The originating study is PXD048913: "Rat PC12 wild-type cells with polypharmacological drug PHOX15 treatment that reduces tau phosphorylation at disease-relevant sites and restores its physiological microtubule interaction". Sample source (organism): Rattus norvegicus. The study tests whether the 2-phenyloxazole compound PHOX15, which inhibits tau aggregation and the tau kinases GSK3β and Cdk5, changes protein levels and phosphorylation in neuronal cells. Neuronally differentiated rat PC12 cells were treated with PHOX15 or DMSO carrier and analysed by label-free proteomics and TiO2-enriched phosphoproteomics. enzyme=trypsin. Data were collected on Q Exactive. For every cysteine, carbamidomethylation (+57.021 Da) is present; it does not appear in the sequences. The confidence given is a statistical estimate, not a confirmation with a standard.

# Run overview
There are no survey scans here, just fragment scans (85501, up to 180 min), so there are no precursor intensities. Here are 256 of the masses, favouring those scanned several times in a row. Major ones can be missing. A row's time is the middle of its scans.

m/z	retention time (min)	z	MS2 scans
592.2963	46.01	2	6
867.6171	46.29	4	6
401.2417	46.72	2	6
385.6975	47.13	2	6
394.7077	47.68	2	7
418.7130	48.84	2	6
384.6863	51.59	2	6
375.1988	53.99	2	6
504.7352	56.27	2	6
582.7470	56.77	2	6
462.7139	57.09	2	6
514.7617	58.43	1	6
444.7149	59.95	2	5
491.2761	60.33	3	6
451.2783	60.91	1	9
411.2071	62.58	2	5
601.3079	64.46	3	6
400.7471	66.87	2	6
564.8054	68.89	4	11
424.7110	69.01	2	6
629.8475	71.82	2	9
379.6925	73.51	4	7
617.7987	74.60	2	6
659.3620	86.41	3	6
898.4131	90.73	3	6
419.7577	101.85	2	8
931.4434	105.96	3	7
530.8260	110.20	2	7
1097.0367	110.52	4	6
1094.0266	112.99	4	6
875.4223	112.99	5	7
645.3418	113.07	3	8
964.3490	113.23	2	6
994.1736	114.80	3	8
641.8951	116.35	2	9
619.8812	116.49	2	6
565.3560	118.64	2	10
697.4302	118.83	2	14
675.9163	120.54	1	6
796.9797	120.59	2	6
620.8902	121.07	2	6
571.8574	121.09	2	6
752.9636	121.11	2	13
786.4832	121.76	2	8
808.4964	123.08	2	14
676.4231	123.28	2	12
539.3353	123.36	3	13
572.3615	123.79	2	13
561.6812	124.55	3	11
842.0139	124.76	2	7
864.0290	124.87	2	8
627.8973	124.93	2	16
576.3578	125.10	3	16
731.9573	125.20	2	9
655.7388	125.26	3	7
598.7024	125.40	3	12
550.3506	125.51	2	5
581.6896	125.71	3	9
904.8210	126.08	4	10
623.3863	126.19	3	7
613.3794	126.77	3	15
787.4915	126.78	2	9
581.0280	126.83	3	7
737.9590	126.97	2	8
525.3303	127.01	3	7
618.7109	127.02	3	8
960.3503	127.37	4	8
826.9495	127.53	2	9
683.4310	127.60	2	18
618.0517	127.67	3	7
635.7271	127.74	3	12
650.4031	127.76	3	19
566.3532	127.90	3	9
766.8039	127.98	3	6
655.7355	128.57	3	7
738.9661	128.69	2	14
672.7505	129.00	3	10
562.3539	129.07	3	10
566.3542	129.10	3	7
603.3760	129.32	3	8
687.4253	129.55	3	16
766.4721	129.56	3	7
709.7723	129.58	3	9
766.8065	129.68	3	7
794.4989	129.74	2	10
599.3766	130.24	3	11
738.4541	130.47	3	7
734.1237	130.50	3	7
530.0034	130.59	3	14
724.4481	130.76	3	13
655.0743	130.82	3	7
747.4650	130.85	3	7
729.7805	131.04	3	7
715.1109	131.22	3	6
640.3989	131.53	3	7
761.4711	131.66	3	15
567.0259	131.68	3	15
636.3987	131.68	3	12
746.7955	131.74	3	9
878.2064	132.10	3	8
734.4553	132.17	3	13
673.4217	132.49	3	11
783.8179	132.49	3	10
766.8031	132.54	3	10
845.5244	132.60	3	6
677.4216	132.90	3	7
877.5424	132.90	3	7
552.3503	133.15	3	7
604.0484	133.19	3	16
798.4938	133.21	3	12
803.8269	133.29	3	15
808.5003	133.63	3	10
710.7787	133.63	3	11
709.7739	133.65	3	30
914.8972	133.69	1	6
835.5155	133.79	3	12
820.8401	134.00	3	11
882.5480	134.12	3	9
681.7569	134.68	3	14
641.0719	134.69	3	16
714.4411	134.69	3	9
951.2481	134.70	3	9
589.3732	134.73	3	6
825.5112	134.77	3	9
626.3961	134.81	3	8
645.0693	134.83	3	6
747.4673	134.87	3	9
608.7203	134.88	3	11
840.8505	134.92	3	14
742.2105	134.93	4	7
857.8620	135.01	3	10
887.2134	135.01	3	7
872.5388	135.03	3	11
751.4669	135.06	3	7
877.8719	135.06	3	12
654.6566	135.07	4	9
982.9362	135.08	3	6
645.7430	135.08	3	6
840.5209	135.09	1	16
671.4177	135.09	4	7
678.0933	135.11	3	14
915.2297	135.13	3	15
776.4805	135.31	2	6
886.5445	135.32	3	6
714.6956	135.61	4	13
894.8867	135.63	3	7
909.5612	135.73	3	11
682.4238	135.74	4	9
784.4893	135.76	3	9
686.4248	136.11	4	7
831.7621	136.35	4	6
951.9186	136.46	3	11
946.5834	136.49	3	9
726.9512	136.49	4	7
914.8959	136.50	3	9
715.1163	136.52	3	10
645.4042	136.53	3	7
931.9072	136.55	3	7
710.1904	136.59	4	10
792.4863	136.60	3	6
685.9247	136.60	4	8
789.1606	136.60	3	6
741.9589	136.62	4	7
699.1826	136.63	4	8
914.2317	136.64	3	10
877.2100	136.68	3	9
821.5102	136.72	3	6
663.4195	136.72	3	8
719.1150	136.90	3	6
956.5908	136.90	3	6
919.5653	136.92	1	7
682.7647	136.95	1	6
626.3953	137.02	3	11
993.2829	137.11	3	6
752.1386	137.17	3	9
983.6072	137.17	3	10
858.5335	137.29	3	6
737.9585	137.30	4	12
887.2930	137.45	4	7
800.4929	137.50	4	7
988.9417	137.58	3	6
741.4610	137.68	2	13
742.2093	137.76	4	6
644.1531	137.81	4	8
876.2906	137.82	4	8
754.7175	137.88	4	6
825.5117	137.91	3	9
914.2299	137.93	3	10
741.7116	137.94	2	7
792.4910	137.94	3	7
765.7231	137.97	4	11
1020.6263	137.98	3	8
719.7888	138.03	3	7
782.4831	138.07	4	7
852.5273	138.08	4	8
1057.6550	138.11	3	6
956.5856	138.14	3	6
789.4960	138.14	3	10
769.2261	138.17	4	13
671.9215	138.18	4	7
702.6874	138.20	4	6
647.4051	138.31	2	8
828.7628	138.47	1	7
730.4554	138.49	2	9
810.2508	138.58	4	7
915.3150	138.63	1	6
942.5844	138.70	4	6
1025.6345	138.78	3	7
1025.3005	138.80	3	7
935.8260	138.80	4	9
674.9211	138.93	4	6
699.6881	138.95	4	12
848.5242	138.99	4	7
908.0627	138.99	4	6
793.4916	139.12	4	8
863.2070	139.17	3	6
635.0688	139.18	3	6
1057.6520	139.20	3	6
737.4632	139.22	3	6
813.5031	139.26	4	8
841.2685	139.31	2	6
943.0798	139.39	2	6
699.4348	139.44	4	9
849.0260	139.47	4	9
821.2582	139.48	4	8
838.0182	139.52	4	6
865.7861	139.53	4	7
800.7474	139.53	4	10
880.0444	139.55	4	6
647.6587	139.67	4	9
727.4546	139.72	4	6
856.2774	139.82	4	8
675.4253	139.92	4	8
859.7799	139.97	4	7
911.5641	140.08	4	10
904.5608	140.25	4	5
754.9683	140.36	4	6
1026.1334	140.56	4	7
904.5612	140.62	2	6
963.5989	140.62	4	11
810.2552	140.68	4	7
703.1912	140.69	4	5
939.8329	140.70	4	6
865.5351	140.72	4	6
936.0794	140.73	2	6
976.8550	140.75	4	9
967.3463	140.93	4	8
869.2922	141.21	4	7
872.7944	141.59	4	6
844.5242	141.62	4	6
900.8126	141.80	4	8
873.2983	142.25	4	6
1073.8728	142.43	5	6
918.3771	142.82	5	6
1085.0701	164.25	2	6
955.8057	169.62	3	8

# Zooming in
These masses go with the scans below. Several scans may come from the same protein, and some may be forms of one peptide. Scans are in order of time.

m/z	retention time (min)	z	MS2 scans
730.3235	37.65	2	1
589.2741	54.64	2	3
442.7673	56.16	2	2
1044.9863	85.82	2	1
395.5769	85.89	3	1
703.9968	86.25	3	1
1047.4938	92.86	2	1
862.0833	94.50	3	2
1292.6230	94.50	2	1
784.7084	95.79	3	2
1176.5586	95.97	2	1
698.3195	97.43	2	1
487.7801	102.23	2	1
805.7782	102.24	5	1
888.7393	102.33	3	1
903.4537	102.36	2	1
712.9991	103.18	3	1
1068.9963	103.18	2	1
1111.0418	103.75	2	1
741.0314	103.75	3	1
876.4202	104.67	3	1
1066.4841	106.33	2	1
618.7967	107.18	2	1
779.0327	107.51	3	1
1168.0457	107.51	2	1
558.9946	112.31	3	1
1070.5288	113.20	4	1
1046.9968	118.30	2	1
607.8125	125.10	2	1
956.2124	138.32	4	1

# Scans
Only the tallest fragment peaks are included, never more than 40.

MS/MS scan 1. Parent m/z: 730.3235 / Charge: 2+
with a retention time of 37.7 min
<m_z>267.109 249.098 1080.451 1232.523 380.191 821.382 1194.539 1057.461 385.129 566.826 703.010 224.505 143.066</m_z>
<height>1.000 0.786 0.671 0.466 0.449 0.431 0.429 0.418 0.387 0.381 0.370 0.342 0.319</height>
Ions assigned: 1080.451 = y10, 267.109 = b2, 380.191 = b3, 249.098 = b2-H2O
Call: EHLGQGSSQEMEK - weak

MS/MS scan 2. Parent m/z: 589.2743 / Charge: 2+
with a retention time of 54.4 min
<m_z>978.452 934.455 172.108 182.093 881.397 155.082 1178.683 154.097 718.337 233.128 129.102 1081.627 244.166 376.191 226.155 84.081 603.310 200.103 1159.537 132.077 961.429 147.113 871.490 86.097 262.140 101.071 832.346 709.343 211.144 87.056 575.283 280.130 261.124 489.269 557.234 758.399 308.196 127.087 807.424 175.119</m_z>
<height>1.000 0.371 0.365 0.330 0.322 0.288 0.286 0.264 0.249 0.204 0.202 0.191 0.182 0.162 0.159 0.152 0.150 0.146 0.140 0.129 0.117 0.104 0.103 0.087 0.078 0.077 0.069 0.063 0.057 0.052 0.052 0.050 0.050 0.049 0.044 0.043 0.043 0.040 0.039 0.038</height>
Ions assigned: 147.113 = y1, 262.140 = y2, 489.269 = y4, 603.310 = y5, 718.337 = y6, 881.397 = y7, 978.452 = y8, 200.103 = b2, 129.102 = y1-H2O, 961.429 = y8-NH3, 182.093 = b2-H2O, 280.130 = b3-NH3, 557.234 = b5-H2O, 101.071 = a1, 172.108 = a2, 233.128 = PY-CO internal, 261.124 = PY internal, 84.081 = imm(K-NH3), 86.097 = imm(L/I), 87.056 = imm(N)
Call: QAPYDNLNDK - strong

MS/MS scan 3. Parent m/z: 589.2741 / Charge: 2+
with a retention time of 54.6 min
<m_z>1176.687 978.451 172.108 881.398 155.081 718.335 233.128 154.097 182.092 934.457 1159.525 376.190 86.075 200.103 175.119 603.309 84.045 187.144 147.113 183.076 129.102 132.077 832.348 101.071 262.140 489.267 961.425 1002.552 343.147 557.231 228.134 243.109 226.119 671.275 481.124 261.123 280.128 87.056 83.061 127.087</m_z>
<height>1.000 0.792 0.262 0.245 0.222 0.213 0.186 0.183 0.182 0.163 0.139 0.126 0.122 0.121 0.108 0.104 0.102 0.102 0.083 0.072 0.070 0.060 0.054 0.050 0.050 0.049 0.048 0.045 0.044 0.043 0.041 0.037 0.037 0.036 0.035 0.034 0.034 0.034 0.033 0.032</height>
The same precursor as scan 2 and at about the same time. Recurring here: scan 2's b2, y1, y2, y4, y5, y6, y7 and y8.
Ions assigned: 147.113 = y1, 262.140 = y2, 489.267 = y4, 603.309 = y5, 718.335 = y6, 881.398 = y7, 978.451 = y8, 200.103 = b2, 129.102 = y1-H2O, 961.425 = y8-NH3, 182.092 = b2-H2O, 183.076 = b2-NH3, 280.128 = b3-NH3, 557.231 = b5-H2O, 671.275 = b6-H2O, 101.071 = a1, 172.108 = a2, 228.134 = NL internal, 233.128 = PY-CO internal, 261.123 = PY internal, 84.045 = imm(Q-NH3), 87.056 = imm(N)
Call: QAPYDNLNDK - strong

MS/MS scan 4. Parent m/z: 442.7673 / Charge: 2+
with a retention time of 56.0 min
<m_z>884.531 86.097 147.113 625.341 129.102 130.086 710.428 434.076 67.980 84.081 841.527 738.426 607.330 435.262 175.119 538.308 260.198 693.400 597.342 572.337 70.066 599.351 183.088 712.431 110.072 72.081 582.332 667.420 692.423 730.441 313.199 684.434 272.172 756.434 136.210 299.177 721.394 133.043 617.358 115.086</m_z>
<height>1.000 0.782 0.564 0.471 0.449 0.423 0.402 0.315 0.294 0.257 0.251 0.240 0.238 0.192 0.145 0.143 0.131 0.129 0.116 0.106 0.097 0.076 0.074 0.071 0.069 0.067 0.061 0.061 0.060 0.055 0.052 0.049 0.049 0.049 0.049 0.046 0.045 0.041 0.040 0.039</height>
Ions assigned: 147.113 = y1, 260.198 = y2, 572.337 = y6, 313.199 = b2, 538.308 = b5, 625.341 = b6, 738.426 = b7, 129.102 = y1-H2O, 130.086 = y1-NH3, 667.420 = y7-H2O, 607.330 = b6-H2O, 721.394 = b7-NH3, 710.428 = a7, 884.531 = precursor, 70.066 = imm(P), 84.081 = imm(K-NH3), 86.097 = imm(L/I)
Call: [Carbamyl]-RIPAGSLK - strong

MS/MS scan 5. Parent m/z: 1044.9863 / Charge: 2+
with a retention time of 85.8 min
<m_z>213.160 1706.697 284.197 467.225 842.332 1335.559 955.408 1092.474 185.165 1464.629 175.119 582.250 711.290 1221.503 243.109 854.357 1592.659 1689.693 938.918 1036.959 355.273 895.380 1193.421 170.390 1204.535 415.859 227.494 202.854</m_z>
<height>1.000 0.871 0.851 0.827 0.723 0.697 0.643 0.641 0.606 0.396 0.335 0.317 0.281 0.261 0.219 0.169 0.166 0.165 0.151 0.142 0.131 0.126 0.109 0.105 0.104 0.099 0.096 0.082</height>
Ions assigned: 175.119 = y1, 467.225 = y3, 582.250 = y4, 711.290 = y5, 842.332 = y6, 955.408 = y7, 1092.474 = y8, 1221.503 = y9, 1335.559 = y10, 1464.629 = y11, 1592.659 = y12, 1706.697 = y13, 938.918 = y15^2, 213.160 = b2, 284.197 = b3, 1689.693 = y13-NH3, 185.165 = a2, 243.109 = NQ internal
Call: VLAVNQENEHLMEDYER - very strong

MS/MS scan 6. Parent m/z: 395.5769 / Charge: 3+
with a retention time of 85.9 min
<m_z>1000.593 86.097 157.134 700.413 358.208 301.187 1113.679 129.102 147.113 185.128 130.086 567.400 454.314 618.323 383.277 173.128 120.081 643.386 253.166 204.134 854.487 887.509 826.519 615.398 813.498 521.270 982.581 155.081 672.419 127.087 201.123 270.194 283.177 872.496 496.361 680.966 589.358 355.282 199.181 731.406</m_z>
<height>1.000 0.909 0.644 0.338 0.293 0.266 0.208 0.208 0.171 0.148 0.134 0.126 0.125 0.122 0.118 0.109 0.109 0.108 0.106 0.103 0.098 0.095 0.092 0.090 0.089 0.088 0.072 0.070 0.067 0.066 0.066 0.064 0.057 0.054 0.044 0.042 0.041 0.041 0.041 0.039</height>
Ions assigned: 147.113 = y1, 204.134 = y2, 301.187 = y3, 358.208 = y4, 521.270 = y5, 618.323 = y6, 731.406 = y7, 887.509 = y8, 1000.593 = y9, 1113.679 = y10, 185.128 = b2, 454.314 = b4, 567.400 = b5, 129.102 = y1-H2O, 130.086 = y1-NH3, 283.177 = y3-H2O, 157.134 = a2, 127.087 = GP-CO internal, 155.081 = GP internal, 270.194 = LR internal, 383.277 = LLR internal, 496.361 = LLRL internal, 86.097 = imm(L/I)
Call: ALLRLPYGPGK - very strong

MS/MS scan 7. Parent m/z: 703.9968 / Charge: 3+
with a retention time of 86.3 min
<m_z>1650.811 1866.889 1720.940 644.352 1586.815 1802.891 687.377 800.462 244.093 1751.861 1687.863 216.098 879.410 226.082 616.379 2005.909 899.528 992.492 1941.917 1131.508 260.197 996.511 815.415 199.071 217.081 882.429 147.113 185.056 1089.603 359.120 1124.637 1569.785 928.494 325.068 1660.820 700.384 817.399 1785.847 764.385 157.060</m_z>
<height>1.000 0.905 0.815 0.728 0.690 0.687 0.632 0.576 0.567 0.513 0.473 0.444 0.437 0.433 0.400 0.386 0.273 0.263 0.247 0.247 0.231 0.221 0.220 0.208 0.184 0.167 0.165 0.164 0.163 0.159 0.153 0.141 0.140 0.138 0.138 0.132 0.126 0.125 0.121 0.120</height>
Ions assigned: 147.113 = y1, 260.197 = y2, 764.385 = y6, 879.410 = y7, 992.492 = y8, 1650.811 = y13, 1751.861 = y14, 1866.889 = y15, 244.093 = b2, 359.120 = b3, 700.384 = y6-CH4SO, 815.415 = y7-CH4SO, 928.494 = y8-CH4SO, 1586.815 = y13-CH4SO, 817.399 = y13-NH3^2, 1687.863 = y14-CH4SO, 1802.891 = y15-CH4SO, 226.082 = b2-H2O, 216.098 = a2
Call: NEDTPNRQYLDEDM[Oxidation]LLK - very strong

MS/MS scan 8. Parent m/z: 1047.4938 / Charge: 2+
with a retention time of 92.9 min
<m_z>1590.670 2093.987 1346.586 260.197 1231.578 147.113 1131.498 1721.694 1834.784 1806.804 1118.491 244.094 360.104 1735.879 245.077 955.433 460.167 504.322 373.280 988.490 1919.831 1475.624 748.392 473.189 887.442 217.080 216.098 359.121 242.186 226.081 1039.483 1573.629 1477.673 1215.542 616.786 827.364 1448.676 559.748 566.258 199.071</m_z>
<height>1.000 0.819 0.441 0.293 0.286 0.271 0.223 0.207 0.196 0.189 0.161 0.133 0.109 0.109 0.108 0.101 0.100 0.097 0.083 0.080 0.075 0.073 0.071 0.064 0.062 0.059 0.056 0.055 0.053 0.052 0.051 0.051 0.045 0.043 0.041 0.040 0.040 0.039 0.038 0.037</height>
Relative to scan 7, this peptide measures about 16.00 Da lighter. The peaks in common include that scan's b2, b3, y1 and y2. Moved by the same mass: that scan's y6 to 748.392, y14 to 1735.879.
Ions assigned: 147.113 = y1, 260.197 = y2, 373.280 = y3, 504.322 = y4, 748.392 = y6, 1735.879 = y14, 244.094 = b2, 359.121 = b3, 460.167 = b4, 827.364 = b7, 955.433 = b8, 1118.491 = b9, 559.748 = b9^2, 1231.578 = b10, 1346.586 = b11, 1475.624 = b12, 1590.670 = b13, 1721.694 = b14, 1834.784 = b15, 242.186 = y2-H2O, 226.081 = b2-H2O, 1573.629 = b13-NH3, 216.098 = a2, 1806.804 = a15, 2093.987 = precursor, 199.071 = DT-H2O internal, 217.080 = DT internal, 245.077 = ED internal, 360.104 = DED internal, 473.189 = LDED internal
Call: NEDTPNRQYLDEDMLLK - very strong

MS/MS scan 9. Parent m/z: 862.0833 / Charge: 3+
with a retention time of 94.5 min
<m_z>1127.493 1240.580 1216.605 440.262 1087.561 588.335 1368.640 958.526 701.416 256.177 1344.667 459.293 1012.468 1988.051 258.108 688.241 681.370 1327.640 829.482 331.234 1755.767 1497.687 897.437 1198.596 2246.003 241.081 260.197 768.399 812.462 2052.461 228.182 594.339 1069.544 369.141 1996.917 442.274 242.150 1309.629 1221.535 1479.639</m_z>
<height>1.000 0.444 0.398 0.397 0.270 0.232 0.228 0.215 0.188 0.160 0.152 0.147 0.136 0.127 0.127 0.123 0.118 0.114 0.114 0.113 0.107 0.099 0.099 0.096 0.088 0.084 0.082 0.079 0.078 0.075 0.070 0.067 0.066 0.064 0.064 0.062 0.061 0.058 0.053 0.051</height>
Ions assigned: 260.197 = y2, 331.234 = y3, 459.293 = y4, 588.335 = y5, 701.416 = y6, 829.482 = y7, 958.526 = y8, 1087.561 = y9, 1216.605 = y10, 1344.667 = y11, 256.177 = b2, 440.262 = b4, 594.339 = b6, 681.370 = b7, 768.399 = b8, 897.437 = b9, 1012.468 = b10, 1127.493 = b11, 1240.580 = b12, 1368.640 = b13, 1497.687 = b14, 1755.767 = b16, 1996.917 = b18, 1069.544 = y9-H2O, 1198.596 = y10-H2O, 1327.640 = y11-NH3, 228.182 = a2, 242.150 = LQ internal, 258.108 = QE internal
Call: RVPSPGSSEDDLQEEEQLEQAIK - very strong

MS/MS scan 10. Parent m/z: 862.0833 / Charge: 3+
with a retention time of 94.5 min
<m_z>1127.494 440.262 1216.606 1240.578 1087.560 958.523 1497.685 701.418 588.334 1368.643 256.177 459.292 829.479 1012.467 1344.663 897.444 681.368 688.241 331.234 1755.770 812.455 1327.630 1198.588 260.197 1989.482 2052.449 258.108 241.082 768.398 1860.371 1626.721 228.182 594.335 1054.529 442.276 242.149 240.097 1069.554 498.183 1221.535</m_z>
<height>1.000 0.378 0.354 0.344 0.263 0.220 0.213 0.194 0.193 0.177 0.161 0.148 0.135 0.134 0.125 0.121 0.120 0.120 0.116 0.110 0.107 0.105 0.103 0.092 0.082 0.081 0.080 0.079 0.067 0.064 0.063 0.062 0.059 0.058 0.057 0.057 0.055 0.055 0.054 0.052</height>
The same precursor as scan 9 and at about the same time. Recurring here: that scan's y4, y5, y6, y7, y8, y9, y10 and y11.
Ions assigned: 260.197 = y2, 331.234 = y3, 459.292 = y4, 588.334 = y5, 701.418 = y6, 829.479 = y7, 958.523 = y8, 1087.560 = y9, 1216.606 = y10, 1344.663 = y11, 256.177 = b2, 440.262 = b4, 594.335 = b6, 681.368 = b7, 768.398 = b8, 897.444 = b9, 1012.467 = b10, 1127.494 = b11, 1240.578 = b12, 1368.643 = b13, 1497.685 = b14, 1626.721 = b15, 1755.770 = b16, 812.455 = y7-NH3, 1069.554 = y9-H2O, 1198.588 = y10-H2O, 1327.630 = y11-NH3, 228.182 = a2, 240.097 = QE-H2O internal, 242.149 = LQ internal, 258.108 = QE internal
Call: RVPSPGSSEDDLQEEEQLEQAIK - very strong

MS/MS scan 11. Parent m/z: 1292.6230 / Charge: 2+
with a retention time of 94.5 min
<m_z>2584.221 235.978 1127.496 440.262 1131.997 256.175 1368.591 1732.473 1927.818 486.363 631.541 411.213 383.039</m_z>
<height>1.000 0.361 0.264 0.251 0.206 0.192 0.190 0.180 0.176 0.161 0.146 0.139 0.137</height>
The same neutral mass as scan 9, at another charge and at about the same time. Recurring here: that scan's b2, b4 and b11.
Ions assigned: 256.175 = b2, 440.262 = b4, 1127.496 = b11, 2584.221 = precursor
Call: RVPSPGSSEDDLQEEEQLEQAIK - weak

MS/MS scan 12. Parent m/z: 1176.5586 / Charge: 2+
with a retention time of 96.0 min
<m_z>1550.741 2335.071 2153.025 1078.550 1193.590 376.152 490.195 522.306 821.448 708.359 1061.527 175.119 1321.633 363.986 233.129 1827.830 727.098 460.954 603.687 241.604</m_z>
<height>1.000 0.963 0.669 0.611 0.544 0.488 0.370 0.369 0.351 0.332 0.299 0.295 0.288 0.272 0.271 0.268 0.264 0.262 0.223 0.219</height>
Ions assigned: 175.119 = y1, 522.306 = y4, 708.359 = y6, 821.448 = y7, 1078.550 = y9, 1193.590 = y10, 1550.741 = y13, 2153.025 = y18, 1061.527 = y9-NH3, 376.152 = PYD internal, 490.195 = PYDN internal
Call: QAPYDNLNDKDQELGEYLAR - strong

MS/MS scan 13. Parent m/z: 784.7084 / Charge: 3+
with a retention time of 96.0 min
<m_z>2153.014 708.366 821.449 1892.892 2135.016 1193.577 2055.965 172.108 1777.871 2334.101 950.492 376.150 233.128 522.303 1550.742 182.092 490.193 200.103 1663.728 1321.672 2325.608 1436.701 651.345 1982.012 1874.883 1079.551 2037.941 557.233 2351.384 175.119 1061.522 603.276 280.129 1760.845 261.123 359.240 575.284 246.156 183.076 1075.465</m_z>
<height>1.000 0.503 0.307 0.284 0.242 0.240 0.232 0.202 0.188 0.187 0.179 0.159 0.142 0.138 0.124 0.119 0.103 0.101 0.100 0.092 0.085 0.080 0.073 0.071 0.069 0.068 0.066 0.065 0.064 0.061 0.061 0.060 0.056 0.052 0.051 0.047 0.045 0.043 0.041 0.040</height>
The same neutral mass as scan 12, in a different charge state and at about the same time. Recurring here: scan 12's y1, y4, y6, y7, y10, y13 and y18.
Ions assigned: 175.119 = y1, 246.156 = y2, 359.240 = y3, 522.303 = y4, 651.345 = y5, 708.366 = y6, 821.449 = y7, 950.492 = y8, 1193.577 = y10, 1321.672 = y11, 1436.701 = y12, 1550.742 = y13, 1777.871 = y15, 1892.892 = y16, 2055.965 = y17, 2153.014 = y18, 200.103 = b2, 1061.522 = y9-NH3, 1760.845 = y15-NH3, 1874.883 = y16-H2O, 2037.941 = y17-H2O, 2135.016 = y18-H2O, 182.092 = b2-H2O, 183.076 = b2-NH3, 280.129 = b3-NH3, 557.233 = b5-H2O, 172.108 = a2, 233.128 = PY-CO internal, 261.123 = PY internal, 376.150 = PYD internal, 490.193 = PYDN internal, 603.276 = PYDNL internal
Call: QAPYDNLNDKDQELGEYLAR - very strong

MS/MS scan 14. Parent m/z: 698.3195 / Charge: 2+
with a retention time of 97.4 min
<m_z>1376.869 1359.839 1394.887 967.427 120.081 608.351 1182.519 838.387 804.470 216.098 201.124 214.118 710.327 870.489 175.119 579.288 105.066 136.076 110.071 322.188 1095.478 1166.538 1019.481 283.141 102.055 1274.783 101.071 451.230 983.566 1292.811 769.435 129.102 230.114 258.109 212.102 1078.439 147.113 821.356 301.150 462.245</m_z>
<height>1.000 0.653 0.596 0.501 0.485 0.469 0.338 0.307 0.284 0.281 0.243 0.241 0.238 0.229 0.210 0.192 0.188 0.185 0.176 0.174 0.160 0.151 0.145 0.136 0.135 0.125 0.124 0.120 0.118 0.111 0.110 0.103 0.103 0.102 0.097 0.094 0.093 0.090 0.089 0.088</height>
Ions assigned: 175.119 = y1, 322.188 = y2, 451.230 = y3, 579.288 = y4, 710.327 = y5, 838.387 = y6, 967.427 = y7, 1095.478 = y8, 1182.519 = y9, 214.118 = b2, 301.150 = b3, 821.356 = y6-NH3, 283.141 = b3-H2O, 101.071 = imm(Q), 102.055 = imm(E), 120.081 = imm(F)
Call: [Carbamyl]-GISQEQMQEFR - moderate

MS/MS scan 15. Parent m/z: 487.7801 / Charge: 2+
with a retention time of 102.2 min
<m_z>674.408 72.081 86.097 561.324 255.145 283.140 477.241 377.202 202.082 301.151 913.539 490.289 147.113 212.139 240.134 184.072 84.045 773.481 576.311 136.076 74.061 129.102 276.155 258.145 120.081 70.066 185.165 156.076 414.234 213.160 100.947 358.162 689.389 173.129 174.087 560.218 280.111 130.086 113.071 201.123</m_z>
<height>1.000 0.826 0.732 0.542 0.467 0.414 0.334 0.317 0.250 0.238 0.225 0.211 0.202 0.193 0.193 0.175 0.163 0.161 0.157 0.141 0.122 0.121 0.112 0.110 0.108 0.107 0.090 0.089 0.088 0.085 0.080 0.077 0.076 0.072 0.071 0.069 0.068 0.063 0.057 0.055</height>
Ions assigned: 147.113 = y1, 276.155 = y2, 377.202 = y3, 490.289 = y4, 561.324 = y5, 674.408 = y6, 773.481 = y7, 202.082 = b2, 301.151 = b3, 414.234 = b4, 129.102 = y1-H2O, 130.086 = y1-NH3, 258.145 = y2-H2O, 184.072 = b2-H2O, 283.140 = b3-H2O, 174.087 = a2, 173.129 = TV-CO internal, 185.165 = VL-CO internal, 201.123 = TV internal, 213.160 = VL internal, 72.081 = imm(V), 74.061 = imm(T), 84.045 = imm(E-H2O), 86.097 = imm(L/I)
Call: [Carbamyl]-GTVLALTEK - strong

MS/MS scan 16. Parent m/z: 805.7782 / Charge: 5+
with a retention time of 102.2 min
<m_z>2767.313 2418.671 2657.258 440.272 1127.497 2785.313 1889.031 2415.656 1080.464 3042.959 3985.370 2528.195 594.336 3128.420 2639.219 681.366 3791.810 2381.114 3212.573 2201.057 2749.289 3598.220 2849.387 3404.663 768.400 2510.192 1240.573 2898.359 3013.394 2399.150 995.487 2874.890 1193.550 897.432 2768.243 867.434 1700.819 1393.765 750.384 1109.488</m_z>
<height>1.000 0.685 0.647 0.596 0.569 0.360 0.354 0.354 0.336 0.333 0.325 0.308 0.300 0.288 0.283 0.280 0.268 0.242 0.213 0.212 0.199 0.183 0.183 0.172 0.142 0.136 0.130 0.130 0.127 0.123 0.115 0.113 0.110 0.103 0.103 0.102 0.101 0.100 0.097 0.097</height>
Relative to scan 9, this peptide measures about 1440.63 Da heavier. Shared peaks include that scan's b6, b7, b8, b9, b11 and b12. Moved by the same mass: scan 9's y2 to 1700.819 (y15 here), y8 to 2399.150 (y21 here), y9 to 2528.195 (y22 here), y10 to 2657.258 (y23 here), y11 to 2785.313 (y24 here).
Ions assigned: 1080.464 = y10, 1193.550 = y11, 1700.819 = y15, 2399.150 = y21, 2528.195 = y22, 2657.258 = y23, 2785.313 = y24, 2898.359 = y25, 3013.394 = y26, 3128.420 = y27, 594.336 = b6, 681.366 = b7, 768.400 = b8, 897.432 = b9, 1127.497 = b11, 1240.573 = b12, 2381.114 = y21-H2O, 2510.192 = y22-H2O, 2639.219 = y23-H2O, 2767.313 = y24-H2O, 2768.243 = y24-NH3, 750.384 = b8-H2O, 1109.488 = b11-H2O
Call: RVPSPGSSEDDLQEEEQLEQAIKEHLGQGSSQEMEK - strong

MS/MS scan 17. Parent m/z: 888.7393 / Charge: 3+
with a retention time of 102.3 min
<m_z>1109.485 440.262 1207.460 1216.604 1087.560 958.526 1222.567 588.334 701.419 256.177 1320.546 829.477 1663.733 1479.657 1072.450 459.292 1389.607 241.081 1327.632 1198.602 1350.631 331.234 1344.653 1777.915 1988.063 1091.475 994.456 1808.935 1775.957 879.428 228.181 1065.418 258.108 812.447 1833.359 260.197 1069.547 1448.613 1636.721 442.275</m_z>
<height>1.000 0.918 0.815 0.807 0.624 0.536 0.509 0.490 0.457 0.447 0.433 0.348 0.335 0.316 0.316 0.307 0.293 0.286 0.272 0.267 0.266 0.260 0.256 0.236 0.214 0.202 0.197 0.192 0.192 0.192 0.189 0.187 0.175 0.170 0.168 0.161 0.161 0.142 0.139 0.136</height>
Relative to scan 9, the neutral mass is about 79.97 Da heavier. The peaks in common include scan 9's y4, y5, y6, y7, y8, y9, y10 and y11. Moved by the same mass: scan 9's b11 to 1207.460, b12 to 1320.546, b13 to 1448.613.
Ions assigned: 260.197 = y2, 331.234 = y3, 459.292 = y4, 588.334 = y5, 701.419 = y6, 829.477 = y7, 958.526 = y8, 1087.560 = y9, 1216.604 = y10, 1344.653 = y11, 256.177 = b2, 440.262 = b4, 1207.460 = b11, 1320.546 = b12, 1448.613 = b13, 812.447 = y7-NH3, 1069.547 = y9-H2O, 1198.602 = y10-H2O, 1327.632 = y11-NH3, 879.428 = b9-H3PO4, 994.456 = b10-H3PO4, 1109.485 = b11-H3PO4, 1222.567 = b12-H3PO4, 1350.631 = b13-H3PO4, 1479.657 = b14-H3PO4, 228.181 = a2, 258.108 = QE internal
Call: RVPSPGS[Phospho]SEDDLQEEEQLEQAIK - weak; RVPSPGSS[Phospho]EDDLQEEEQLEQAIK - weak
These differ only in where the modification sits.

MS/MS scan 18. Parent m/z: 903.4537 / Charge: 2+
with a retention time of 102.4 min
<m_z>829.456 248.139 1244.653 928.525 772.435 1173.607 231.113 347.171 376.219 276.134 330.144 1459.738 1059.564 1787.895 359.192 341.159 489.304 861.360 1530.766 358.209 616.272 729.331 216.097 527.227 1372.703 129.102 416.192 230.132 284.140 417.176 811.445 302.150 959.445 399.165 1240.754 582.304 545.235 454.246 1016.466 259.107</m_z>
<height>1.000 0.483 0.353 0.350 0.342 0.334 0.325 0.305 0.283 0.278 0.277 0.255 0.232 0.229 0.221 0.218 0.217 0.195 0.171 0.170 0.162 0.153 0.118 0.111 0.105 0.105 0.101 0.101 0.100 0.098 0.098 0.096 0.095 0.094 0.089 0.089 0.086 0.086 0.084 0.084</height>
Ions assigned: 376.219 = y3, 489.304 = y4, 772.435 = y6, 829.456 = y7, 928.525 = y8, 1059.564 = y9, 1173.607 = y10, 1244.653 = y11, 1372.703 = y12, 1459.738 = y13, 1530.766 = y14, 276.134 = b2, 347.171 = b3, 129.102 = y1-H2O, 358.209 = y3-H2O, 359.192 = y3-NH3, 811.445 = y7-H2O, 259.107 = b2-NH3, 330.144 = b3-NH3, 416.192 = b4-H2O, 417.176 = b4-NH3, 545.235 = b5-NH3, 616.272 = b6-NH3, 729.331 = b7-H2O, 861.360 = b8-NH3, 959.445 = b9-H2O, 1016.466 = b10-H2O, 248.139 = a2, 216.097 = SQ internal, 284.140 = PW internal, 341.159 = GPW internal, 454.246 = GPWI internal
Call: QFASQANMVGPWIQTK - very strong

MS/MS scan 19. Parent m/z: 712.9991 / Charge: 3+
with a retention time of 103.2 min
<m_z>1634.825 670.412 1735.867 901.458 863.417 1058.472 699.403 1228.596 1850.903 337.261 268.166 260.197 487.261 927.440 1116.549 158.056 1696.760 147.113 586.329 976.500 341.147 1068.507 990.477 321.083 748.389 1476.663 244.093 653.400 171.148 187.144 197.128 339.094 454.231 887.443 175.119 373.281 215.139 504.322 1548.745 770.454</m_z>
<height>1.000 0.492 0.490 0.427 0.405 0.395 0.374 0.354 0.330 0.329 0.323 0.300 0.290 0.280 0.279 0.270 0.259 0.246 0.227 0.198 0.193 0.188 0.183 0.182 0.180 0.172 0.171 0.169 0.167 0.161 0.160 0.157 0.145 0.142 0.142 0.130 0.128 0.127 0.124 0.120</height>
Relative to scan 8, the neutral mass is about 43.00 Da heavier. Recurring here: that scan's y1, y2, y3, y4, y6 and y14.
Ions assigned: 147.113 = y1, 260.197 = y2, 373.281 = y3, 187.144 = y3^2, 504.322 = y4, 748.389 = y6, 863.417 = y7, 976.500 = y8, 1634.825 = y13, 1735.867 = y14, 1850.903 = y15, 990.477 = y16^2, 158.056 = b1
Call: [Carbamyl]-NEDTPNRQYLDEDMLLK - strong

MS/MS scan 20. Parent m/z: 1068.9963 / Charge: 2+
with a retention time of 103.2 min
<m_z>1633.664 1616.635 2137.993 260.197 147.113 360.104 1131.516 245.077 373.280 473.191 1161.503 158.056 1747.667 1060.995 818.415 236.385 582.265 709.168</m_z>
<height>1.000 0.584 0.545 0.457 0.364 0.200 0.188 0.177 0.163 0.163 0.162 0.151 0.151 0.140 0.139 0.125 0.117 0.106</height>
Ions assigned: 147.113 = y1, 260.197 = y2, 373.280 = y3, 158.056 = b1, 1161.503 = b9, 1633.664 = b13, 1616.635 = b13-NH3, 1747.667 = b14-NH3, 245.077 = ED internal, 360.104 = DED internal, 473.191 = LDED internal
Call: [Carbamyl]-NEDTPNRQYLDEDMLLK - very weak

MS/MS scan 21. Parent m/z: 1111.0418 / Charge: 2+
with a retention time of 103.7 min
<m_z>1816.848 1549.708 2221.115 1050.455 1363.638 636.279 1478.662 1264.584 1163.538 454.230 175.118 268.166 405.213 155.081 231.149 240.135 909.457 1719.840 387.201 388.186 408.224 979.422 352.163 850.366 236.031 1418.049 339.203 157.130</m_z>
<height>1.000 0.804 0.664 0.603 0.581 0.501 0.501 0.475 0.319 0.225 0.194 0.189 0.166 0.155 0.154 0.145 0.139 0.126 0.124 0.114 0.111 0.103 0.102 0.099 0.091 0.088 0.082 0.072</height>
Ions assigned: 175.118 = y1, 636.279 = y5, 850.366 = y7, 979.422 = y8, 1050.455 = y9, 1163.538 = y10, 1264.584 = y11, 1363.638 = y12, 1478.662 = y13, 1549.708 = y14, 1719.840 = y16, 1816.848 = y17, 405.213 = b3, 240.135 = b2-H2O, 387.201 = b3-H2O, 388.186 = b3-NH3, 155.081 = PG internal, 268.166 = PGL internal, 339.203 = PGLA internal, 454.230 = PGLAD internal
Call: KEFPGLADVTIAEVDCTAER - very strong

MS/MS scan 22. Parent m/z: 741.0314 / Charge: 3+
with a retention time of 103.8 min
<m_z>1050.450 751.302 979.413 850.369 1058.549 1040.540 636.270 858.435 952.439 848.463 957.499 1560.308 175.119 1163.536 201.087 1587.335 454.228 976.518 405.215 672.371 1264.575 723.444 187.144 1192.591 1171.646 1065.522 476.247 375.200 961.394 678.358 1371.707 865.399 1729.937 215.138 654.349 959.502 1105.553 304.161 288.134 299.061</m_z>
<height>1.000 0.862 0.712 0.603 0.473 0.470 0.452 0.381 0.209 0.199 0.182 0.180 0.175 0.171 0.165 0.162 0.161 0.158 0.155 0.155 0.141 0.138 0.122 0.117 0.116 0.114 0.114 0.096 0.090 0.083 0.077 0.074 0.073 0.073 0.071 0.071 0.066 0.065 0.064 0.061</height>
The same neutral mass as scan 21, at another charge and at about the same time. The peaks in common include that scan's b3, y1, y5, y7, y8, y9, y10 and y11.
Ions assigned: 175.119 = y1, 304.161 = y2, 375.200 = y3, 476.247 = y4, 636.270 = y5, 751.302 = y6, 850.369 = y7, 979.413 = y8, 1050.450 = y9, 1163.536 = y10, 1264.575 = y11, 405.215 = b3, 672.371 = b6, 858.435 = b8, 957.499 = b9, 1058.549 = b10, 1171.646 = b11, 1371.707 = b13, 961.394 = y8-H2O, 1040.540 = b10-H2O, 187.144 = TI-CO internal, 201.087 = AE internal, 215.138 = TI internal, 454.228 = PGLAD internal
Call: KEFPGLADVTIAEVDCTAER - very strong

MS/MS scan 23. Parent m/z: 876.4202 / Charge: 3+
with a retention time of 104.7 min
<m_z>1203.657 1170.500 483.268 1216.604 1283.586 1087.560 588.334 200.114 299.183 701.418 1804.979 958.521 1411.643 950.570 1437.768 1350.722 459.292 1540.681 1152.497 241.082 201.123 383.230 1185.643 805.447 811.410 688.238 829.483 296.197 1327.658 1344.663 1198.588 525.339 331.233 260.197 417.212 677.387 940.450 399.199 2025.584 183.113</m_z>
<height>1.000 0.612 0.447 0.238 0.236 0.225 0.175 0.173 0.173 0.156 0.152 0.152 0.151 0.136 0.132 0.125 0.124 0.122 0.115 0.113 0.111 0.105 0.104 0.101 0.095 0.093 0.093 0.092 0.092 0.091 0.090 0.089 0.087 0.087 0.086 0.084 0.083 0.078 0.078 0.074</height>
Relative to scan 9, this peptide measures about 43.01 Da heavier. Recurring here: that scan's y4, y5, y6, y7, y8, y9, y10 and y11. Shifted by that mass: scan 9's b2 to 299.183, b4 to 483.268, b8 to 811.410, b9 to 940.450, b11 to 1170.500.
Ions assigned: 260.197 = y2, 331.233 = y3, 459.292 = y4, 588.334 = y5, 701.418 = y6, 829.483 = y7, 958.521 = y8, 1087.560 = y9, 1216.604 = y10, 1344.663 = y11, 200.114 = b1, 299.183 = b2, 483.268 = b4, 811.410 = b8, 940.450 = b9, 1170.500 = b11, 1283.586 = b12, 1411.643 = b13, 1540.681 = b14, 1198.588 = y10-H2O, 1152.497 = b11-H2O
Call: [Carbamyl]-RVPSPGSSEDDLQEEEQLEQAIK - strong

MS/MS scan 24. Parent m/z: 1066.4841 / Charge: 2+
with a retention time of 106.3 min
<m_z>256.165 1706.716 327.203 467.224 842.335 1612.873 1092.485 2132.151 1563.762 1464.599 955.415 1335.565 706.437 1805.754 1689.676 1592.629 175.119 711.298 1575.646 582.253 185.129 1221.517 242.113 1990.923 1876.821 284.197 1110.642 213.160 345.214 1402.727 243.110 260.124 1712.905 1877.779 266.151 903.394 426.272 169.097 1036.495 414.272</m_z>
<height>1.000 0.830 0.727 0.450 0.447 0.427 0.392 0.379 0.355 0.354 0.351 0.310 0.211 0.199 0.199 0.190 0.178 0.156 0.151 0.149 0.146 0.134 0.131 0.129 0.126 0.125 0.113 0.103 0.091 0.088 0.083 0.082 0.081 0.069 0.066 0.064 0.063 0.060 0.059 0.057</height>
Relative to scan 5, this peptide measures about 43.00 Da heavier. The peaks in common include that scan's y5, y6, y7, y8, y9, y10, y11 and y13.
Ions assigned: 175.119 = y1, 467.224 = y3, 582.253 = y4, 711.298 = y5, 842.335 = y6, 955.415 = y7, 1092.485 = y8, 1221.517 = y9, 1335.565 = y10, 1464.599 = y11, 1706.716 = y13, 1805.754 = y14, 903.394 = y14^2, 1876.821 = y15, 256.165 = b2, 327.203 = b3, 426.272 = b4, 1575.646 = y12-NH3, 1689.676 = y13-NH3, 185.129 = LA internal, 243.110 = NQ internal, 284.197 = LAV internal
Call: [Carbamyl]-VLAVNQENEHLMEDYER - strong

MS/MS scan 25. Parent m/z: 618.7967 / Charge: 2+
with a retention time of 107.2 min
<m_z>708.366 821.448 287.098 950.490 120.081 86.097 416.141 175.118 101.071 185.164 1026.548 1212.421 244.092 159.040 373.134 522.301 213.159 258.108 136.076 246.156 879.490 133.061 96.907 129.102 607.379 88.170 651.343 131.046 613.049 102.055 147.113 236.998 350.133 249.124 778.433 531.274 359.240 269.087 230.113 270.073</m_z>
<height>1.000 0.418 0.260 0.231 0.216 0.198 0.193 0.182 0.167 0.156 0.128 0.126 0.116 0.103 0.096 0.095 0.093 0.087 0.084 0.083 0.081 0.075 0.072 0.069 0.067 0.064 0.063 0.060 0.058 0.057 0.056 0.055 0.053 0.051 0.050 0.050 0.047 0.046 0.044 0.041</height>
Relative to scan 12, this peptide measures about 1115.52 Da lighter. Shared peaks include that scan's y1, y4, y6 and y7.
Ions assigned: 175.118 = y1, 246.156 = y2, 359.240 = y3, 522.301 = y4, 651.343 = y5, 708.366 = y6, 821.448 = y7, 950.490 = y8, 159.040 = b1, 287.098 = b2, 416.141 = b3, 269.087 = b2-H2O, 270.073 = b2-NH3, 131.046 = a1, 230.113 = QE-CO internal, 258.108 = QE internal, 350.133 = GEY internal, 86.097 = imm(L/I), 101.071 = imm(Q), 102.055 = imm(E), 136.076 = imm(Y)
Call: [Carbamyl]-DQELGEYLAR - strong

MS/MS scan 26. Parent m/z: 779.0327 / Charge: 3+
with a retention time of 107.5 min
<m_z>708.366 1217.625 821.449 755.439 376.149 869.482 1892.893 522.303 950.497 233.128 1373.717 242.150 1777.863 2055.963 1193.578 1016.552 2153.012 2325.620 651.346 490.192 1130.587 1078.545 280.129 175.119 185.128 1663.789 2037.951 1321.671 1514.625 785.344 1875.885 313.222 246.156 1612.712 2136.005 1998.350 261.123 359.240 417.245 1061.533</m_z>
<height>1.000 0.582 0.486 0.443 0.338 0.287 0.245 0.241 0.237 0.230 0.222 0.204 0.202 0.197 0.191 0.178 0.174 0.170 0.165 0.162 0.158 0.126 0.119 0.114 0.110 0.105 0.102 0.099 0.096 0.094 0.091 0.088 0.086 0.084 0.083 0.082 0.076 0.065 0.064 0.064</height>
Relative to scan 12, the neutral mass is about 17.03 Da lighter. The peaks in common include scan 12's y1, y4, y6, y7, y9, y10 and y18.
Ions assigned: 175.119 = y1, 246.156 = y2, 359.240 = y3, 522.303 = y4, 651.346 = y5, 708.366 = y6, 821.449 = y7, 950.497 = y8, 1078.545 = y9, 1193.578 = y10, 1321.671 = y11, 1777.863 = y15, 1892.893 = y16, 2055.963 = y17, 2153.012 = y18, 280.129 = b3, 785.344 = b7, 1514.625 = b13, 1061.533 = y9-NH3, 1875.885 = y16-NH3, 2037.951 = y17-H2O, 2136.005 = y18-NH3, 233.128 = PY-CO internal, 261.123 = PY internal, 376.149 = PYD internal, 490.192 = PYDN internal
Call: [Gln->pyro-Glu]-QAPYDNLNDKDQELGEYLAR - very strong
Likely co-fragmented peptide: AIGVSNFNPLQIER (2+, m/z 779.42): 185.128 = b2, 242.150 = b3, 417.245 = y3, 755.439 = y6, 869.482 = y7, 1016.552 = y8, 1130.587 = y9, 1217.625 = y10, 1373.717 = y12

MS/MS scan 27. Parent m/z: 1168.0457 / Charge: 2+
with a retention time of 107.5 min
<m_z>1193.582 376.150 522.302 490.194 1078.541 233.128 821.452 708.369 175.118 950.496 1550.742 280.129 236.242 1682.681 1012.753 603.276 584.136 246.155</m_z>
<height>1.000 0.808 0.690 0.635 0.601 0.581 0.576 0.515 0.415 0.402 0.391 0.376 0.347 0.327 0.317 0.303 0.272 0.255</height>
Same neutral mass as scan 26, at another charge and at about the same time. The peaks in common include scan 26's y1, y2, y4, y6, y7, y8, y9 and y10.
Ions assigned: 175.118 = y1, 246.155 = y2, 522.302 = y4, 708.369 = y6, 821.452 = y7, 950.496 = y8, 1078.541 = y9, 1193.582 = y10, 1550.742 = y13, 280.129 = b3, 376.150 = PYD internal, 490.194 = PYDN internal, 603.276 = PYDNL internal
Call: [Gln->pyro-Glu]-QAPYDNLNDKDQELGEYLAR - very strong

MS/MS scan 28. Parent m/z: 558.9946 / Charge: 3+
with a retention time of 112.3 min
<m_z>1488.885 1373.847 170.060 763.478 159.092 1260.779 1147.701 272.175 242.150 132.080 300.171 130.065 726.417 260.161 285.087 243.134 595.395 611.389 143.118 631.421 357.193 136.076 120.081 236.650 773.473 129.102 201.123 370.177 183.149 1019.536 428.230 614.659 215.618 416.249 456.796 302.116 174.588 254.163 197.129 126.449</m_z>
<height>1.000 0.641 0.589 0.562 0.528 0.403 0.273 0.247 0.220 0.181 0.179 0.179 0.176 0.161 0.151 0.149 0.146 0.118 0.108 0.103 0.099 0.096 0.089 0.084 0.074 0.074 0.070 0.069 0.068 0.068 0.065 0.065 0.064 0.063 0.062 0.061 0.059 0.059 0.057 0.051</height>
Ions assigned: 595.395 = y5, 763.478 = y7, 1147.701 = y10, 1260.779 = y11, 1373.847 = y12, 1488.885 = y13, 302.116 = b2, 254.163 = PR internal, 159.092 = imm(W)
Call: WDILLRDPAPRPLL - strong

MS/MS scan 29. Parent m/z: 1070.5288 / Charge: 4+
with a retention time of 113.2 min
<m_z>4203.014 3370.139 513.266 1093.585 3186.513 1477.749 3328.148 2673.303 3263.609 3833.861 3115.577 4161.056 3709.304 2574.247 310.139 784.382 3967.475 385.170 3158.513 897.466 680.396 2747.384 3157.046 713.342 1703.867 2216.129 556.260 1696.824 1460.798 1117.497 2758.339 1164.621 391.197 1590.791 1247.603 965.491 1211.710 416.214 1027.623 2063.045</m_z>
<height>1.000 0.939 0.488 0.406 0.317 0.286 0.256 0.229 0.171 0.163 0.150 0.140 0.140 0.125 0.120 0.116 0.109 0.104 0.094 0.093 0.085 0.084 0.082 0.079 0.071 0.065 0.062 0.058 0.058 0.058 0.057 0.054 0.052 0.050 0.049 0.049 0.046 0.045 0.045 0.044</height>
Ions assigned: 416.214 = y4, 513.266 = y5, 713.342 = y7, 784.382 = y8, 897.466 = y9, 1093.585 = y11, 1164.621 = y12, 1477.749 = y15, 1590.791 = b13, 1703.867 = b14, 2574.247 = b23, 2673.303 = b24, 3186.513 = b29, 3158.513 = a29, 385.170 = PSEA internal, 391.197 = YVQ internal, 556.260 = PETVE internal
Call: RDLESLRDYVQSQLQGSEAAPETVEPSEAPVLAAEPPGDK - strong

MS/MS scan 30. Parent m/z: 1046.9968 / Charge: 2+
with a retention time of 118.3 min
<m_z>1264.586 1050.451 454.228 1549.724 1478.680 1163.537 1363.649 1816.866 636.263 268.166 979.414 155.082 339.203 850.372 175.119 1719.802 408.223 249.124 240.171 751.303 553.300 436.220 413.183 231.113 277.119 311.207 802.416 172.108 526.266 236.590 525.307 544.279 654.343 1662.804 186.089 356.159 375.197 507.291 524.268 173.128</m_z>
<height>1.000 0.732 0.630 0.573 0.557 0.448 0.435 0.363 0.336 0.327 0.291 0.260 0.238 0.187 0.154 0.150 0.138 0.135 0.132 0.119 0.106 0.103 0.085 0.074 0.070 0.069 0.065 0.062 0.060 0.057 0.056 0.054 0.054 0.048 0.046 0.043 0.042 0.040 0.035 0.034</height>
Against scan 21, this peptide measures about 128.09 Da lighter. Recurring here: scan 21's y8, y9, y10, y11, y12, y13, y14 and y17. Shifted by that mass: scan 21's b3 to 277.119 (b2 here).
Ions assigned: 175.119 = y1, 375.197 = y3, 751.303 = y6, 850.372 = y7, 979.414 = y8, 1050.451 = y9, 1163.537 = y10, 1264.586 = y11, 1363.649 = y12, 1478.680 = y13, 1549.724 = y14, 1662.804 = y15, 1719.802 = y16, 1816.866 = y17, 277.119 = b2, 544.279 = b5, 356.159 = b3-H2O, 413.183 = b4-H2O, 526.266 = b5-H2O, 249.124 = a2, 155.082 = PG internal, 268.166 = PGL internal, 339.203 = PGLA internal, 454.228 = PGLAD internal, 553.300 = PGLADV internal
Call: EFPGLADVTIAEVDCTAER - very strong

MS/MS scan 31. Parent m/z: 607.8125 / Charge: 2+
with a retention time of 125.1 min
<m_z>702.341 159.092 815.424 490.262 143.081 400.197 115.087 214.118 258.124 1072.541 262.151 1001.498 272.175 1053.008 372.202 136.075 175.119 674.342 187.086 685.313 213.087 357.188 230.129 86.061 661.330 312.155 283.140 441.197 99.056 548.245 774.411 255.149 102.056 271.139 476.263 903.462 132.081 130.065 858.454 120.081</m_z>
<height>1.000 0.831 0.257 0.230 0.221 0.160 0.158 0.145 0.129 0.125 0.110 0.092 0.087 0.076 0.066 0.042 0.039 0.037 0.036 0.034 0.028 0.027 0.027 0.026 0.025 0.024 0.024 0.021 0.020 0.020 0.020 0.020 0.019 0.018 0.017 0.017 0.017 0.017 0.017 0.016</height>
Ions assigned: 175.119 = y1, 262.151 = y2, 490.262 = y4, 702.341 = y6, 815.424 = y7, 1001.498 = y8, 1072.541 = y9, 143.081 = b1, 214.118 = b2, 400.197 = b3, 685.313 = y6-NH3, 115.087 = a1, 372.202 = a3, 213.087 = PD internal, 230.129 = AW-CO internal, 258.124 = AW internal, 312.155 = PDV internal, 441.197 = PDVE internal, 102.056 = imm(E), 159.092 = imm(W)
Call: [Carbamyl]-VAWIPDVESR - strong

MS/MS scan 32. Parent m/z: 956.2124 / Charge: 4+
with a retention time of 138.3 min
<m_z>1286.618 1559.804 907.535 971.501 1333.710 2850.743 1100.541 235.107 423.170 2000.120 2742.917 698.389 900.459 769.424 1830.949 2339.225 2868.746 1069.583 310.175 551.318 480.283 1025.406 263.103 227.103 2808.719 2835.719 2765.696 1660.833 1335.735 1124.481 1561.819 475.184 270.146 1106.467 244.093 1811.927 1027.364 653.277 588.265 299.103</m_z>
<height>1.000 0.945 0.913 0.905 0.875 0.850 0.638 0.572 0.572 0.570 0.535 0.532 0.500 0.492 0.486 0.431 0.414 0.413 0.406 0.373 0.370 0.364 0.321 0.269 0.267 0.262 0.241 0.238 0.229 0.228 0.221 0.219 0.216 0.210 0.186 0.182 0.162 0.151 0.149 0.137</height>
Ions assigned: 907.535 = y8, 1333.710 = y12, 1559.804 = y14, 263.103 = b2, 1811.927 = y17-NH3, 475.184 = b4-H2O, 588.265 = b5-H2O, 235.107 = a2, 270.146 = PAT internal, 653.277 = PEPEAE internal
Call: DFETLENWMLQTLNEEPATPEPEAEPPRAPELK - weak

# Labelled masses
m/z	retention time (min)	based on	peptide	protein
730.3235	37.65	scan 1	EHLGQGSSQEMEK (uncertain)	Scg2, if the peptide is right
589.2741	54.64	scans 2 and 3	QAPYDNLNDK	Scg2
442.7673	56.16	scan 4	[Carbamyl]-RIPAGSLK	Scg2
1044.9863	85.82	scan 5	VLAVNQENEHLMEDYER	Actn4
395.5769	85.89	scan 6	ALLRLPYGPGK	Scg2
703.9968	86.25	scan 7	NEDTPNRQYLDEDM[Oxidation]LLK	Scg2
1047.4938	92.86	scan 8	NEDTPNRQYLDEDMLLK	Scg2
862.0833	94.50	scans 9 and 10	RVPSPGSSEDDLQEEEQLEQAIK	Scg2
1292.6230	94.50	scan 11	RVPSPGSSEDDLQEEEQLEQAIK (uncertain)	Scg2, if the peptide is right
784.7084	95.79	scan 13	QAPYDNLNDKDQELGEYLAR	Scg2
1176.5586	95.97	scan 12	QAPYDNLNDKDQELGEYLAR	Scg2
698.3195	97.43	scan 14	[Carbamyl]-GISQEQMQEFR (uncertain)	Actn4, if the peptide is right
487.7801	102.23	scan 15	[Carbamyl]-GTVLALTEK	Txndc5
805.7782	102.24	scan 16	RVPSPGSSEDDLQEEEQLEQAIKEHLGQGSSQEMEK	Scg2
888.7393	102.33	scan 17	RVPSPGS[Phospho]SEDDLQEEEQLEQAIK (site uncertain)	Scg2
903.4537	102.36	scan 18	QFASQANMVGPWIQTK	Actn4
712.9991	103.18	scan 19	[Carbamyl]-NEDTPNRQYLDEDMLLK	Scg2
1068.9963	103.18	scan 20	[Carbamyl]-NEDTPNRQYLDEDMLLK (only a guess)	Scg2, if the peptide is right
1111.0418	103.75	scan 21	KEFPGLADVTIAEVDCTAER	Txndc5
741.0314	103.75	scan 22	KEFPGLADVTIAEVDCTAER	Txndc5
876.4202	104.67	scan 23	[Carbamyl]-RVPSPGSSEDDLQEEEQLEQAIK	Scg2
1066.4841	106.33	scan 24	[Carbamyl]-VLAVNQENEHLMEDYER	Actn4
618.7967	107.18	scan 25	[Carbamyl]-DQELGEYLAR	Scg2
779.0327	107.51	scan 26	[Gln->pyro-Glu]-QAPYDNLNDKDQELGEYLAR	Scg2
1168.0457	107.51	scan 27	[Gln->pyro-Glu]-QAPYDNLNDKDQELGEYLAR	Scg2
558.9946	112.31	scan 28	WDILLRDPAPRPLL	Grn
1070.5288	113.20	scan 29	RDLESLRDYVQSQLQGSEAAPETVEPSEAPVLAAEPPGDK	Txndc5
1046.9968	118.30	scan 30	EFPGLADVTIAEVDCTAER	Txndc5
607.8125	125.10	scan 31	[Carbamyl]-VAWIPDVESR	Scg2
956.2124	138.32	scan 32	DFETLENWMLQTLNEEPATPEPEAEPPRAPELK (uncertain)	Txndc5, if the peptide is right

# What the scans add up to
- Scans 2, 3, 4, 6, 7, 8, 9, 10, 12, 13, 16, 17, 19, 23, 25, 26, 27 and 31: 9 peptides of Secretogranin-2 (Scg2, P10362). These scans cover residues 464-474, 483-512, 528-563 and 570-594 of its 619 residues. Scans 1, 11 and 20 may belong here too.
- Scans 5, 18 and 24: 2 peptides of Alpha-actinin-4 (Actn4, Q9QXQ0). These scans cover residues 284-300 and 653-668 of its 911 residues. Scan 14 may belong here too.
- Scans 15, 21, 22, 29 and 30: 4 peptides of protein disulfide-isomerase (Txndc5, A0ABK0M279). These scans cover residues 282-330 and 366-385 of its 432 residues. Scan 32 may belong here too.